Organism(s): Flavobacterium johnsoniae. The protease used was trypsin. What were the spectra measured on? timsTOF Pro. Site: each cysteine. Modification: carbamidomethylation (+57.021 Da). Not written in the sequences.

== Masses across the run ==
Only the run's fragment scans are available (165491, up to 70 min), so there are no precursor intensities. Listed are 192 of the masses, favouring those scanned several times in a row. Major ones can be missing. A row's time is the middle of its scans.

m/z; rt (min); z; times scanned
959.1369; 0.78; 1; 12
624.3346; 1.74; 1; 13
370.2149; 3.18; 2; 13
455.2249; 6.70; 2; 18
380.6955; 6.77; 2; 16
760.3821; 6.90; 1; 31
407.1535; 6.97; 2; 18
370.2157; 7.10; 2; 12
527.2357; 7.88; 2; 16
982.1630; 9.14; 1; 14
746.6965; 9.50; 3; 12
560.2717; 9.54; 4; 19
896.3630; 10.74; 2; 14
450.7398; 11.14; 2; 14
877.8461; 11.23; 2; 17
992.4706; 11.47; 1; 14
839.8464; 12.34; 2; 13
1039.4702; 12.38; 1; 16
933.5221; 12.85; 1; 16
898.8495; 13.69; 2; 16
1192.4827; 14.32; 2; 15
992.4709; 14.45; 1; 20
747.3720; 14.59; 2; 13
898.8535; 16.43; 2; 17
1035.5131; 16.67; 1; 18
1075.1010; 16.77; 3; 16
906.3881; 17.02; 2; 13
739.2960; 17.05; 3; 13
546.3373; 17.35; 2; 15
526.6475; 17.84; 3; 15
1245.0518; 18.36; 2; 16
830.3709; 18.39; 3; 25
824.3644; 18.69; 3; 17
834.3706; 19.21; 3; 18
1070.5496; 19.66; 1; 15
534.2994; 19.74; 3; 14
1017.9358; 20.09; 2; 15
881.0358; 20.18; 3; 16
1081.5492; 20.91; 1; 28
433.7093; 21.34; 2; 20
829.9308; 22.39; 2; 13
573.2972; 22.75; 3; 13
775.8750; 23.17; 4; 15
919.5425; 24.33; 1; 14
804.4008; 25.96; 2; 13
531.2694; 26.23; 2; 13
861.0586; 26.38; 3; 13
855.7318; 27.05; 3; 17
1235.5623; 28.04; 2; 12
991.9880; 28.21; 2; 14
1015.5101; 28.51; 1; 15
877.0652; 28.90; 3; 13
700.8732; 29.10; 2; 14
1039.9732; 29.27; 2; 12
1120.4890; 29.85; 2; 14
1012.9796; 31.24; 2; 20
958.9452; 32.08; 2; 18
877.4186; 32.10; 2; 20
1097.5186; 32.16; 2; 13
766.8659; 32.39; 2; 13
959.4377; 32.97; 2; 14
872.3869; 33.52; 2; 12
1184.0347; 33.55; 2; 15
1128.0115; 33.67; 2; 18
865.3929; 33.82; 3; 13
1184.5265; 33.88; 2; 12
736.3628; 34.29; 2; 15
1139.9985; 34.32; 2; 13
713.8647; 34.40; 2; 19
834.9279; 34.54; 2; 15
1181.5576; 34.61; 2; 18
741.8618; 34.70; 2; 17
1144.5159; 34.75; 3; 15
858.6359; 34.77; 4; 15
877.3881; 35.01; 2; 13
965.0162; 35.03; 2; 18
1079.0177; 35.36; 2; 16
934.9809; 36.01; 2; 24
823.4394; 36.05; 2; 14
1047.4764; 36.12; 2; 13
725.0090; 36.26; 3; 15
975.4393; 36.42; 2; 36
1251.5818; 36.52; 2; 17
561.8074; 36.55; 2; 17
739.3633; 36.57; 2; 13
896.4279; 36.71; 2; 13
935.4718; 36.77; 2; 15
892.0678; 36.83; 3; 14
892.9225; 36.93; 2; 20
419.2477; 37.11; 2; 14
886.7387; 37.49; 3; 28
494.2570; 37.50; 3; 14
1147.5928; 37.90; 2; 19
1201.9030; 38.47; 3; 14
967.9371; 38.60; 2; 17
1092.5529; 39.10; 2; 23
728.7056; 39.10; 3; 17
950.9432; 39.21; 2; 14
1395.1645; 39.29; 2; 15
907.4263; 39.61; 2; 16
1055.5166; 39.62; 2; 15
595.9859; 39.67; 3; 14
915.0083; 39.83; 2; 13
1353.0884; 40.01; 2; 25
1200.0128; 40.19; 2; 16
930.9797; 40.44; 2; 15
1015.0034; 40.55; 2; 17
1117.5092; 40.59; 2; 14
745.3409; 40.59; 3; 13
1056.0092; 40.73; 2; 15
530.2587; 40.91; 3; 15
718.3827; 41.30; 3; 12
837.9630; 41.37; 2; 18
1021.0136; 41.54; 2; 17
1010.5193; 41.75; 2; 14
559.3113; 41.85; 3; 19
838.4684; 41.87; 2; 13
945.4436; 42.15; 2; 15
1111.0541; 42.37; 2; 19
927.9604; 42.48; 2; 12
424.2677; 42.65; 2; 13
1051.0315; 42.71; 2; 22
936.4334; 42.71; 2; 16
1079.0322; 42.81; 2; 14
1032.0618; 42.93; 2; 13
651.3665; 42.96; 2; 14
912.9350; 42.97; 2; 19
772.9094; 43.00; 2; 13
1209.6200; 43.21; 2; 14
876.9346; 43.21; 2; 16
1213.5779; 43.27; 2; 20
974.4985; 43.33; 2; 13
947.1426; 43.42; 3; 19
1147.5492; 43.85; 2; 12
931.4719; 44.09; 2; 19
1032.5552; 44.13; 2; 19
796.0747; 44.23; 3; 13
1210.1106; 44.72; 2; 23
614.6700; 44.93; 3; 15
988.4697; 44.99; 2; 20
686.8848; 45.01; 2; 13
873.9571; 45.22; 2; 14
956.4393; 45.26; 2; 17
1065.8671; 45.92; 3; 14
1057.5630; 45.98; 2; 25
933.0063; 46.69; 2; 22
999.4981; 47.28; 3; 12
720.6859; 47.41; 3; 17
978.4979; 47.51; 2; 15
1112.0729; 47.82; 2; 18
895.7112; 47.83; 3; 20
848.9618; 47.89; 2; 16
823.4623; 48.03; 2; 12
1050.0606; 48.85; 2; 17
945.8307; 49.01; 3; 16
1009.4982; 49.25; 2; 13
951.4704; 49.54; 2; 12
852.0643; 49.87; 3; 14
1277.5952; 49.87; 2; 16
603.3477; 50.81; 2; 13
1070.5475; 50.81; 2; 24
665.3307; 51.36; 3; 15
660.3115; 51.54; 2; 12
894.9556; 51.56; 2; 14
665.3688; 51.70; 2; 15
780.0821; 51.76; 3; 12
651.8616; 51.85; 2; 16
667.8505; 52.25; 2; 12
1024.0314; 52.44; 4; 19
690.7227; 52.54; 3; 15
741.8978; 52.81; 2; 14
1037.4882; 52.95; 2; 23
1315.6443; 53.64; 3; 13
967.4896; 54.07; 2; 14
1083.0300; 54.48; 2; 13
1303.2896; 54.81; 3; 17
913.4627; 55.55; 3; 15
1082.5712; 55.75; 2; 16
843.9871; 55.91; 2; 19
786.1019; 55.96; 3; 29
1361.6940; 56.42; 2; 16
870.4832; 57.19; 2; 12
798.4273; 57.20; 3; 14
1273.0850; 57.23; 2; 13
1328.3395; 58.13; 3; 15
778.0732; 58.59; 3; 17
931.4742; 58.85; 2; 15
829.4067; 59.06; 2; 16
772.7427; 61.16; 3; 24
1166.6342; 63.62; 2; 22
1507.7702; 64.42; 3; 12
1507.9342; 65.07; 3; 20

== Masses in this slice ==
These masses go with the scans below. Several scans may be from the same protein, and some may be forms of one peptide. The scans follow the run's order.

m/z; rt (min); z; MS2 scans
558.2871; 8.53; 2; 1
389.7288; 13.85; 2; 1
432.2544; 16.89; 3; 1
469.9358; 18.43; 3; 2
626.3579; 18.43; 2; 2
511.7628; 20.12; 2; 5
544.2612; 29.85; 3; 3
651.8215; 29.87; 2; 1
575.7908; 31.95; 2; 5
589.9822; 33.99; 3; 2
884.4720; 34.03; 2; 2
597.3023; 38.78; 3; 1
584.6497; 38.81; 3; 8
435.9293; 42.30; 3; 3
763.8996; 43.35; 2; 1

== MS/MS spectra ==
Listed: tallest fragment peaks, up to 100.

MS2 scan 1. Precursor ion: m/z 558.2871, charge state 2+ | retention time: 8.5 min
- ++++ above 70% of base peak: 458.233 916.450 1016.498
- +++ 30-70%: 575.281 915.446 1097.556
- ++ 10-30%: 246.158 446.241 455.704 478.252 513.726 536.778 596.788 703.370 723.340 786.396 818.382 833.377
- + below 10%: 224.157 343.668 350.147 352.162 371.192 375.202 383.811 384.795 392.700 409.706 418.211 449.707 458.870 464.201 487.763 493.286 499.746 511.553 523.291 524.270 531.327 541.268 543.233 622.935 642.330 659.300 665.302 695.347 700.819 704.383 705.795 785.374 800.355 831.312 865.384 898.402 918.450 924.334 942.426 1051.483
Putative peptide: VTPDKEAEAR (prob. 99%)
Source protein: Large ribosomal subunit protein uL1 (rplA, A5FIJ0)
Fragment matches: 246.16: y2 | 371.19: b7++ | 375.20: y3 | 409.71: y7++ | 446.24: y4 | 458.23: y8++ | 499.75: y9-H2O++ | 523.29: b5-H2O | 524.27: b5-NH3 | 541.27: internal-PDKEA | 575.28: y5 | 703.37: y6 | 915.45: y8 | 1016.50: y9

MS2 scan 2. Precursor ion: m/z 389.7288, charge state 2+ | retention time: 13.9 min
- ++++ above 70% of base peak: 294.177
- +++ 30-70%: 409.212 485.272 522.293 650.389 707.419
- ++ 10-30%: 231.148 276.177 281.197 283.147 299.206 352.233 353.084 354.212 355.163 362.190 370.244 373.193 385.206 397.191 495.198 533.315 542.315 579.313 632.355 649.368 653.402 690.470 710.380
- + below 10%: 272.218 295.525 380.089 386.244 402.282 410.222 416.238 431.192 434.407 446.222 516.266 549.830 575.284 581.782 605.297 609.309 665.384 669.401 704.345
Putative peptide: AGKIDFK (prob. 99%)
Source protein: Large ribosomal subunit protein uL1 (rplA, A5FIJ0)
Fragment matches: 294.18: y2 | 299.21: internal-GKI | 352.23: b4-H2O | 354.21: y6++ | 370.24: b4 | 409.21: y3 | 485.27: b5 | 522.29: y4 | 650.39: y5 | 707.42: y6

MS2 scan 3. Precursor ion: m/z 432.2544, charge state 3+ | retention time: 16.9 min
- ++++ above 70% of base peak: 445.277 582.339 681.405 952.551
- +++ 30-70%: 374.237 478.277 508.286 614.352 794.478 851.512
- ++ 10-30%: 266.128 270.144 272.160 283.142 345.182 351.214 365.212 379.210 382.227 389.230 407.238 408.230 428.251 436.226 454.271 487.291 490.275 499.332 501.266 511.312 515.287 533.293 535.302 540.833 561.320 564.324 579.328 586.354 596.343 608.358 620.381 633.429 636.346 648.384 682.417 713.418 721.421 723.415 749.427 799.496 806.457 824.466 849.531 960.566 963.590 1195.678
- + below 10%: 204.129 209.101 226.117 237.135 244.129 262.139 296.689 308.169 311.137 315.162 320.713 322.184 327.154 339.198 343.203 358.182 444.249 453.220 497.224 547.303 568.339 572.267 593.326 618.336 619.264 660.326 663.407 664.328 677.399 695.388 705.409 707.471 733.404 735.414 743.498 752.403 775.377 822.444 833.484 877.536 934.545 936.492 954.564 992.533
Putative peptide: VDKTGIVHAGIGK (prob. 99%)
Source protein: Large ribosomal subunit protein uL1 (rplA, A5FIJ0)
Fragment matches: 237.14: internal-VH | 244.13: internal-DK | 272.16: internal-TGI | 343.20: b3 | 374.24: y4 | 379.21: internal-HAGI | 389.23: y8-NH3++ | 407.24: internal-GIVH | 428.25: y5-NH3 | 444.25: b4 | 445.28: y5 | 501.27: b5 | 540.83: y11++ | 582.34: y6 | 586.35: a6 | 596.34: b6-H2O | 614.35: b6 | 681.41: y7 | 713.42: b7 | 794.48: y8 | 851.51: y9 | 934.55: y10-H2O | 952.55: y10 | 1195.68: y12

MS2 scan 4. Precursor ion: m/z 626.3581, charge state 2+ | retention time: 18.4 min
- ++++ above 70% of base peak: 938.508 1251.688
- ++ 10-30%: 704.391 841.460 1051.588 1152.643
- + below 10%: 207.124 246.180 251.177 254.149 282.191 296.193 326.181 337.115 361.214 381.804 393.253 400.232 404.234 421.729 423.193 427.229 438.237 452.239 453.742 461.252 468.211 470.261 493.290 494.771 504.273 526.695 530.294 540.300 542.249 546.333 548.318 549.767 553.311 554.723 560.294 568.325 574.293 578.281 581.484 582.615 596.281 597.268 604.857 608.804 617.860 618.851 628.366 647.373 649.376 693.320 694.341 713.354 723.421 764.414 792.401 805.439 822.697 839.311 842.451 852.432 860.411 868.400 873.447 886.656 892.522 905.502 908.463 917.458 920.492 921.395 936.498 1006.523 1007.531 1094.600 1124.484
Putative peptide: VTLPHGTGKDVK (prob. 99%)
Source protein: Large ribosomal subunit protein uL1 (rplA, A5FIJ0)
Fragment matches: 246.18: y2 | 296.19: b3-H2O | 361.21: y3 | 393.25: b4-H2O | 461.25: y9-NH3++ | 494.77: b10-H2O++ | 546.33: y5 | 548.32: b5 | 553.31: b11++ | 647.37: y6 | 704.39: y7 | 841.46: y8 | 920.49: y9-H2O | 938.51: y9 | 1006.52: b10 | 1051.59: y10 | 1152.64: y11

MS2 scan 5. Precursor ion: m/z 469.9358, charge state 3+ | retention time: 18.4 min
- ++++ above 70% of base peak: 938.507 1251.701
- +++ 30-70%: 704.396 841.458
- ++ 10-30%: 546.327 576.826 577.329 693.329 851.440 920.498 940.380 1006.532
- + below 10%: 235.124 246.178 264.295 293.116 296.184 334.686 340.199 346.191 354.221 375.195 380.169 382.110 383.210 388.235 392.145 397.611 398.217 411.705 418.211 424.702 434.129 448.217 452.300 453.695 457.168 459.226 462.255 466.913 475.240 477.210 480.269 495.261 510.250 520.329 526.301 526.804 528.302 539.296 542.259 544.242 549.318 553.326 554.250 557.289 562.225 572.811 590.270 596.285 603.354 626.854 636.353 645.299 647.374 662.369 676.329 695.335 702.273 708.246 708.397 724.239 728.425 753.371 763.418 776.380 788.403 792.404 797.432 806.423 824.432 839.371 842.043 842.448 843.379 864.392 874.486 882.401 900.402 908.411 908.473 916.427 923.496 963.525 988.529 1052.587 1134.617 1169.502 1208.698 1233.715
Relative to scan 4, the neutral mass is about 156.08 Da heavier. The peaks in common include scan 4's y2, y5, y6, y8 and y9. Shifted by that mass: that scan's b5 to 704.40 (b7 here).
Putative peptide: GVVTLPHGTGKDVK (prob. 99%)
Source protein: Large ribosomal subunit protein uL1 (rplA, A5FIJ0)
Fragment matches: 246.18: y2 | 526.30: y10++ | 546.33: y5 | 572.81: b12-H2O++ | 576.83: y11++ | 647.37: y6 | 704.40: b7 | 824.43: y8-NH3 | 841.46: y8 | 920.50: y9-H2O | 938.51: y9 | 1134.62: y11-H2O | 1233.72: y12-H2O | 1251.70: y12

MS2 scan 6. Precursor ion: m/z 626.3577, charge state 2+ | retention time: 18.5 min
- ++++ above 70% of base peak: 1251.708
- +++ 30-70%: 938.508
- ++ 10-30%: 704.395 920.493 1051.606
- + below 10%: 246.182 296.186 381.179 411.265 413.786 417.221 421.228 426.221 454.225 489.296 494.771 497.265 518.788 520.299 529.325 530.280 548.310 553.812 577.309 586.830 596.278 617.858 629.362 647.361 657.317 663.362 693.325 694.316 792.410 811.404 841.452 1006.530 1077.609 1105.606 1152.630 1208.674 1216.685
Same precursor as scan 4 and at about the same time. Shared peaks include scan 4's b10, y2, y6, y7, y8, y9, y10 and y11.
Putative peptide: VTLPHGTGKDVK (prob. 99%)
Source protein: Large ribosomal subunit protein uL1 (rplA, A5FIJ0)
Fragment matches: 246.18: y2 | 411.27: b4 | 421.23: y8++ | 489.30: y4 | 494.77: b10-H2O++ | 548.31: b5 | 629.36: y6-H2O | 647.36: y6 | 704.40: y7 | 841.45: y8 | 920.49: y9-H2O | 938.51: y9 | 1006.53: b10 | 1051.61: y10 | 1077.61: a11 | 1105.61: b11 | 1152.63: y11 | 1251.71: precursor

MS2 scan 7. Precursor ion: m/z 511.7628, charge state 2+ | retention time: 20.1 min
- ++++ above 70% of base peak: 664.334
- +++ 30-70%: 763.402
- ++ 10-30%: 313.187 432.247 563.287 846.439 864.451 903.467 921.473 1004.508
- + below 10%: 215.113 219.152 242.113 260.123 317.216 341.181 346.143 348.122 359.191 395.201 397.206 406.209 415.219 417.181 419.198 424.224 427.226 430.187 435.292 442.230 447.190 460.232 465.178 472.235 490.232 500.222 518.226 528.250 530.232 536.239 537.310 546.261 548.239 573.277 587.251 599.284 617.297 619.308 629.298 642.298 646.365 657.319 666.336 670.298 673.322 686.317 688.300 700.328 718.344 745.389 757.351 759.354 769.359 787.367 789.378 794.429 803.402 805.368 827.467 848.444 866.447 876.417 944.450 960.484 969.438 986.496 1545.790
Putative peptide: TGTVTMDVAK (prob. 99%)
Source protein: Large ribosomal subunit protein uL1 (rplA, A5FIJ0)
Fragment matches: 242.11: b3-H2O | 260.12: b3 | 317.22: y3 | 341.18: b4-H2O | 346.14: internal-MDV | 348.12: internal-TMD | 359.19: b4 | 415.22: y4-NH3 | 417.18: internal-MDVA | 432.25: y4 | 442.23: b5-H2O | 447.19: internal-VTMD | 460.23: b5 | 546.26: y5-NH3 | 563.29: y5 | 573.28: b6-H2O | 664.33: y6 | 688.30: b7-H2O | 745.39: y7-H2O | 763.40: y7 | 787.37: b8-H2O | 805.37: b8 | 846.44: y8-H2O | 864.45: y8 | 876.42: b9 | 903.47: y9-H2O | 921.47: y9

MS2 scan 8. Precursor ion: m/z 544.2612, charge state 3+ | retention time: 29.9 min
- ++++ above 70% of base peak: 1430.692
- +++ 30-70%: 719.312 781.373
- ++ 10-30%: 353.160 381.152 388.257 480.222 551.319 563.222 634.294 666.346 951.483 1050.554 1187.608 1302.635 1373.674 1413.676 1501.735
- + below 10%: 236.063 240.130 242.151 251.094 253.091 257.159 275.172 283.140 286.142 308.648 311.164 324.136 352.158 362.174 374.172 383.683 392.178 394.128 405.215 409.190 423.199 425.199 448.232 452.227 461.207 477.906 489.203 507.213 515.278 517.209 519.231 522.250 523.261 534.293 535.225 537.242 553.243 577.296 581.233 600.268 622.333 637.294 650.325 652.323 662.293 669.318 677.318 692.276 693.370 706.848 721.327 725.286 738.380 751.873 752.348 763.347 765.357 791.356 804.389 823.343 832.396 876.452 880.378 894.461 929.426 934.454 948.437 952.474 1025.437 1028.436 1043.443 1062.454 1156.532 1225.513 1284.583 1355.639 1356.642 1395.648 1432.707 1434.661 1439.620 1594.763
Putative peptide: EAGADHVGLDDYLQK (prob. 99%)
Source protein: Large ribosomal subunit protein uL1 (rplA, A5FIJ0)
Fragment matches: 242.15: internal-LQ | 257.16: y2-H2O | 275.17: y2 | 286.14: internal-GLD | 381.15: internal-GADH | 388.26: y3 | 394.13: internal-DDY | 405.22: internal-YLQ | 423.20: internal-ADHV | 507.21: internal-LDDY | 534.29: y4-NH3 | 551.32: y4 | 563.22: b6-H2O | 581.23: b6 | 662.29: b7-H2O | 666.35: y5 | 706.85: y13-H2O++ | 719.31: b8-H2O | 781.37: y6 | 832.40: b9-H2O | 876.45: y7-H2O | 894.46: y7 | 934.45: y8-NH3 | 951.48: y8 | 1050.55: y9 | 1062.45: b11-H2O | 1187.61: y10 | 1225.51: b12-H2O | 1302.64: y11 | 1356.64: y12-NH3 | 1373.67: y12 | 1413.68: y13-NH3 | 1430.69: y13 | 1501.74: y14

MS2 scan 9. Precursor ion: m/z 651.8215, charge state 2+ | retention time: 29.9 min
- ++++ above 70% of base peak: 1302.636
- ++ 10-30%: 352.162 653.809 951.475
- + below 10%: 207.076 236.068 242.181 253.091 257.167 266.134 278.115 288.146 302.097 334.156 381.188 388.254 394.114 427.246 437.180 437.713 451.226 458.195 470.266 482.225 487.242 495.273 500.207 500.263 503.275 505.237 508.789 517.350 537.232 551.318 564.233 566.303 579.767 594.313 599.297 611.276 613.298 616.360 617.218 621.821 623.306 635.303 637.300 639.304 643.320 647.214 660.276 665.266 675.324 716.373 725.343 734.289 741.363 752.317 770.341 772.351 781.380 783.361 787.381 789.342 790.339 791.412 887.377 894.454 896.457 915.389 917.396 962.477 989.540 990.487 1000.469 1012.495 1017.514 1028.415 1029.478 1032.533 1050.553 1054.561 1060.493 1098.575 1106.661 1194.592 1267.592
Against scan 8, this peptide measures about 328.13 Da lighter. Recurring here: that scan's y3, y4, y6, y7, y8 and y9.
Putative peptide: DHVGLDDYLQK (prob. 99%)
Source protein: Large ribosomal subunit protein uL1 (rplA, A5FIJ0)
Fragment matches: 253.09: b2 | 334.16: b3-H2O | 352.16: b3 | 388.25: y3 | 458.20: b8++ | 551.32: y4 | 594.31: y10++ | 637.30: b6 | 752.32: b7 | 781.38: y6 | 894.45: y7 | 915.39: b8 | 951.48: y8 | 1032.53: y9-H2O | 1050.55: y9 | 1302.64: precursor

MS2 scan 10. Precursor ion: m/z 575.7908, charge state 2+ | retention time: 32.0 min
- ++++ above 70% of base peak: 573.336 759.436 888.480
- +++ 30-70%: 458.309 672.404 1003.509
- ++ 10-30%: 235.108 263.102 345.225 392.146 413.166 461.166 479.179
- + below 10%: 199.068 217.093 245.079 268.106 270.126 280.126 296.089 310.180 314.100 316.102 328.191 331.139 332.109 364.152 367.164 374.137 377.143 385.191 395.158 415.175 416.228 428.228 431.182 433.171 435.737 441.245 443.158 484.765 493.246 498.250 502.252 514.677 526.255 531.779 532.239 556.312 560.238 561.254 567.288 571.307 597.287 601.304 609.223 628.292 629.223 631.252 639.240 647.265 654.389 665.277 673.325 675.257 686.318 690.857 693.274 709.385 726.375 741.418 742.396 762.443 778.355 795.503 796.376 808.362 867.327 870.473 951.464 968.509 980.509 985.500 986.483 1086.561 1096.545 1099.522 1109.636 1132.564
Putative peptide: FDESVDIAVR (prob. 99%)
Source protein: Large ribosomal subunit protein uL1 (rplA, A5FIJ0)
Fragment matches: 235.11: a2 | 245.08: internal-DE | 263.10: b2 | 314.10: internal-DES-H2O | 328.19: y6-NH3++ | 332.11: internal-DES | 345.23: y3 | 364.15: a3 | 374.14: b3-H2O | 392.15: b3 | 435.74: y8-H2O++ | 458.31: y4 | 461.17: b4-H2O | 479.18: b4 | 502.25: y9++ | 556.31: y5-NH3 | 560.24: b5-H2O | 573.34: y5 | 654.39: y6-H2O | 665.28: a6 | 672.40: y6 | 675.26: b6-H2O | 693.27: b6 | 759.44: y7 | 870.47: y8-H2O | 888.48: y8 | 985.50: y9-H2O | 986.48: y9-NH3 | 1003.51: y9

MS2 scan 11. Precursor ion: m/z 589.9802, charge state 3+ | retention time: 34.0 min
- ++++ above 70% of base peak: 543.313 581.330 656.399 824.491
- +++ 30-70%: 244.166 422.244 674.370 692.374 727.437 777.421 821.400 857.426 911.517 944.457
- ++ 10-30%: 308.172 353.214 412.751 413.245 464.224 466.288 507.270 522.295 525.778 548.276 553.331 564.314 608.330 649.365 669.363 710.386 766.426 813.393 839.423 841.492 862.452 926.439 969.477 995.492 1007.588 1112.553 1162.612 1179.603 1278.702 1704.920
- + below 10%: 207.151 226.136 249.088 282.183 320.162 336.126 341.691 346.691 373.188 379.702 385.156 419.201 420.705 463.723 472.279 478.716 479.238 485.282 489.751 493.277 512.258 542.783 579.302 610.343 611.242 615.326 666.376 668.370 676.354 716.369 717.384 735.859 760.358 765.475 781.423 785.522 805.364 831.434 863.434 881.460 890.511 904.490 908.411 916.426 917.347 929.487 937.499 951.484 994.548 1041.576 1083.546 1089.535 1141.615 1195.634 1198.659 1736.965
Putative peptide: GIHLTSTM(ox)SPAIALDPK (prob. 99%)
Source protein: Large ribosomal subunit protein uL1 (rplA, A5FIJ0)
Fragment matches: 244.17: y2 | 282.18: internal-PAI | 308.17: b3 | 336.13: internal-STM(ox) | 346.69: b7-H2O++ | 412.75: y8++ | 463.72: b9-H2O++ | 472.28: y4 | 512.26: b10-H2O++ | 522.30: b5 | 543.31: y5 | 581.33: internal-PAIALD | 656.40: y6 | 692.37: b7-H2O | 710.39: b7 | 727.44: y7 | 824.49: y8 | 839.42: b8-H2O | 857.43: b8 | 911.52: y9 | 926.44: b9-H2O | 944.46: b9 | 1112.55: b11 | 1141.62: y11-H2O

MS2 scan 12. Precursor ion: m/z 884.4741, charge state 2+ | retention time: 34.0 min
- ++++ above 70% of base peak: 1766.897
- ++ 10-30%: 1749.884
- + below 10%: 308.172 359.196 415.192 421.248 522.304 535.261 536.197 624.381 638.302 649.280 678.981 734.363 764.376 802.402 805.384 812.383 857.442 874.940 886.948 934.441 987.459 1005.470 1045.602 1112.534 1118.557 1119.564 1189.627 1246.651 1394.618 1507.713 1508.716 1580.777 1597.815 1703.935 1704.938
The same neutral mass as scan 11, at another charge and at about the same time. Recurring here: scan 11's b3, b5 and b11.
Putative peptide: GIHLTSTM(ox)SPAIALDPK (prob. 90%)
Source protein: Large ribosomal subunit protein uL1 (rplA, A5FIJ0)
Fragment matches: 308.17: b3 | 359.20: y3 | 421.25: b4 | 522.30: b5 | 802.40: b16-H2O++ | 1112.53: b11 | 1246.65: y12 | 1580.78: y15-NH3 | 1597.82: y15
Another precursor seems to contribute: ADIDYALAEAHTTYGR (2+, m/z 883.92): 649.28: b6 | 734.36: y6 | 934.44: y8 | 1005.47: y9 | 1118.56: y10

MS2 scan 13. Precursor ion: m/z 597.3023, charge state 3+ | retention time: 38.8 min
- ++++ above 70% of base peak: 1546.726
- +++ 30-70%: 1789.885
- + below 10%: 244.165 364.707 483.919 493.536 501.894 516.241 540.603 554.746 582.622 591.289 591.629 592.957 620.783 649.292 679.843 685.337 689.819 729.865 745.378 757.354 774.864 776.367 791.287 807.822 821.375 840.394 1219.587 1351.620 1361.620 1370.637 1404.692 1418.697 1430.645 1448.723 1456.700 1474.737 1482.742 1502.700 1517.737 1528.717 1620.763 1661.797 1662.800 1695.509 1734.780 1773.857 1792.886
Putative peptide: no confident match

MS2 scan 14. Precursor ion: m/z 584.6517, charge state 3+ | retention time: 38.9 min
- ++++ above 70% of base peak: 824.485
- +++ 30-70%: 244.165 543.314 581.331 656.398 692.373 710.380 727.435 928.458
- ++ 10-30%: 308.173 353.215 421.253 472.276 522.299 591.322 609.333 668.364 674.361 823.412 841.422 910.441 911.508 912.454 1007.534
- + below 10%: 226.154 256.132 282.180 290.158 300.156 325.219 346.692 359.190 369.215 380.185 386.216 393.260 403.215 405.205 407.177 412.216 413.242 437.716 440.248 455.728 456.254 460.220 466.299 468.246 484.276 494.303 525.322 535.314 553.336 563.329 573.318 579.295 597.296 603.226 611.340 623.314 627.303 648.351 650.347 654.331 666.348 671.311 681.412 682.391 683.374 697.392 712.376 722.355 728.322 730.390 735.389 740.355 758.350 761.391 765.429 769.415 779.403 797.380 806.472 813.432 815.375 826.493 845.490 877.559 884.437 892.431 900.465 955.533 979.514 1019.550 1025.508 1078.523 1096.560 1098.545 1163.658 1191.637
Against scan 11, the neutral mass is about 15.99 Da lighter. Shared peaks include that scan's b7, y2, y4, y5, y6, y7, y8 and y9. Shifted by that mass: that scan's b8 to 841.42, b9 to 928.46, b11 to 1096.56.
Putative peptide: GIHLTSTMSPAIALDPK (prob. 99%)
Source protein: Large ribosomal subunit protein uL1 (rplA, A5FIJ0)
Fragment matches: 226.15: y2-H2O | 244.17: y2 | 282.18: internal-PAI | 290.16: b3-H2O | 300.16: internal-ALD | 308.17: b3 | 346.69: b7-H2O++ | 353.22: internal-PAIA | 359.19: y3 | 369.22: internal-SPAI | 393.26: a4 | 403.22: internal-LTST | 412.22: b8-H2O++ | 413.24: internal-IALD | 421.25: b4 | 455.73: b9-H2O++ | 466.30: internal-PAIAL | 472.28: y4 | 522.30: b5 | 543.31: y5 | 581.33: internal-PAIALD | 591.32: b6-H2O | 609.33: b6 | 656.40: y6 | 666.35: y13++ | 682.39: a7 | 692.37: b7-H2O | 710.38: b7 | 727.44: y7 | 806.47: y8-H2O | 813.43: a8 | 823.41: b8-H2O | 824.49: y8 | 841.42: b8 | 900.47: a9 | 910.44: b9-H2O | 911.51: y9 | 928.46: b9 | 1025.51: b10 | 1078.52: b11-H2O | 1096.56: b11 | 1191.64: b12-H2O

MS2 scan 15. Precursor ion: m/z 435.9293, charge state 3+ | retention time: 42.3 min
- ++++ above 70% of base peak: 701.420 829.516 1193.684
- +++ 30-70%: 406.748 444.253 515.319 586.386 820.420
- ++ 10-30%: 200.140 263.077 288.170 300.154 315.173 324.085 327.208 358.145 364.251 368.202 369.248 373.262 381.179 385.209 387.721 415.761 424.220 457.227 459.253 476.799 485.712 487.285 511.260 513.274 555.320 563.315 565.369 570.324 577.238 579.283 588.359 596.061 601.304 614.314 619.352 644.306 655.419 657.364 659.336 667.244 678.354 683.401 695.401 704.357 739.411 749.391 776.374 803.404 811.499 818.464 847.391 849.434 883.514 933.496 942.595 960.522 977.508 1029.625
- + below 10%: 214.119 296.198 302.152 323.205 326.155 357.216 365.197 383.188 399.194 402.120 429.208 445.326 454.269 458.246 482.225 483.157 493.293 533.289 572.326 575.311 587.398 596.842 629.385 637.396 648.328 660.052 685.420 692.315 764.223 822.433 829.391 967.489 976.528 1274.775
Putative peptide: LYSLKDAAALLK (prob. 99%)
Source protein: Large ribosomal subunit protein uL1 (rplA, A5FIJ0)
Fragment matches: 214.12: internal-AAA | 369.25: internal-AALL | 406.75: y8-NH3++ | 458.25: b9-H2O++ | 459.25: b4-H2O | 515.32: y10++ | 586.39: y6 | 596.84: y11++ | 683.40: y7-H2O | 701.42: y7 | 811.50: y8-H2O | 829.52: y8 | 933.50: b9 | 942.60: y9 | 1029.63: y10

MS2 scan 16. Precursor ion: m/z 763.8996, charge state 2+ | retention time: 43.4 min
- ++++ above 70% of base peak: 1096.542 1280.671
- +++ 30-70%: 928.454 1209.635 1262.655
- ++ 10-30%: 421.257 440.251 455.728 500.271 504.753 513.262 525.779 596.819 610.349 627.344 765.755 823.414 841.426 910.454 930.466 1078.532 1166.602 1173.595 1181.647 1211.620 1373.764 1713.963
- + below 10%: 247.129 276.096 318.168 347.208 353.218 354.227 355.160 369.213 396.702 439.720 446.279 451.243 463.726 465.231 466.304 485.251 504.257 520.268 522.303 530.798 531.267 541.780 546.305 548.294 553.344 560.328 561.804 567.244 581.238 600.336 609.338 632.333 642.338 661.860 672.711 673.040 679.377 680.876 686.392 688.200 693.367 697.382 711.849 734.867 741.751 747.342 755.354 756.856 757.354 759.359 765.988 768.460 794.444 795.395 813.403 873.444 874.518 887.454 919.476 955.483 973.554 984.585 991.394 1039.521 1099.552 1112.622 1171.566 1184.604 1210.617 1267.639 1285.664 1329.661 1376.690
Relative to scan 14, the neutral mass is about 225.15 Da lighter. The peaks in common include scan 14's b4, b5, b6, b8, b9 and b11. Moved by the same mass: scan 14's y4 to 247.13 (y2 here), y5 to 318.17 (y3 here).
Putative peptide: GIHLTSTMSPAIALD (prob. 99%)
Source protein: Large ribosomal subunit protein uL1 (rplA, A5FIJ0)
Fragment matches: 247.13: y2 | 318.17: y3 | 353.22: internal-PAIA | 369.21: internal-SPAI | 421.26: b4 | 455.73: b9-H2O++ | 466.30: internal-PAIAL | 504.26: b10-H2O++ | 513.26: b10++ | 522.30: b5 | 609.34: b6 | 697.38: b14++ | 823.41: b8-H2O | 841.43: b8 | 910.45: b9-H2O | 928.45: b9 | 1078.53: b11-H2O | 1096.54: b11 | 1209.64: b12 | 1262.66: b13-H2O | 1280.67: b13

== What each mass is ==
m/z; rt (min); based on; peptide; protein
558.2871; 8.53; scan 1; VTPDKEAEAR; rplA
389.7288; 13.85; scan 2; AGKIDFK; rplA
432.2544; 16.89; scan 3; VDKTGIVHAGIGK; rplA
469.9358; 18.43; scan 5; GVVTLPHGTGKDVK; rplA
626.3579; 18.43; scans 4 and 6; VTLPHGTGKDVK; rplA
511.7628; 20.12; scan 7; TGTVTMDVAK; rplA
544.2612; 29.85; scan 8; EAGADHVGLDDYLQK; rplA
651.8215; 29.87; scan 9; DHVGLDDYLQK; rplA
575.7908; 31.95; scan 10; FDESVDIAVR; rplA
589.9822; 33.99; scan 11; GIHLTSTM(ox)SPAIALDPK; rplA
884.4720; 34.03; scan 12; GIHLTSTM(ox)SPAIALDPK; rplA
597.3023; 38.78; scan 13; unlabelled; -
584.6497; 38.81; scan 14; GIHLTSTMSPAIALDPK; rplA
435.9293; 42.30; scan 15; LYSLKDAAALLK; rplA
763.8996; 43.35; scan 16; GIHLTSTMSPAIALD; rplA

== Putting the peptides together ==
- Scans 1, 2, 3, 4, 5, 6, 7, 8, 9, 10, 11, 12, 14, 15 and 16: 12 peptides of Large ribosomal subunit protein uL1 (rplA, A5FIJ0). These scans cover residues 20-31, 38-47, 61-74, 79-103, 142-151, 158-177 and 211-227 of its 229 residues.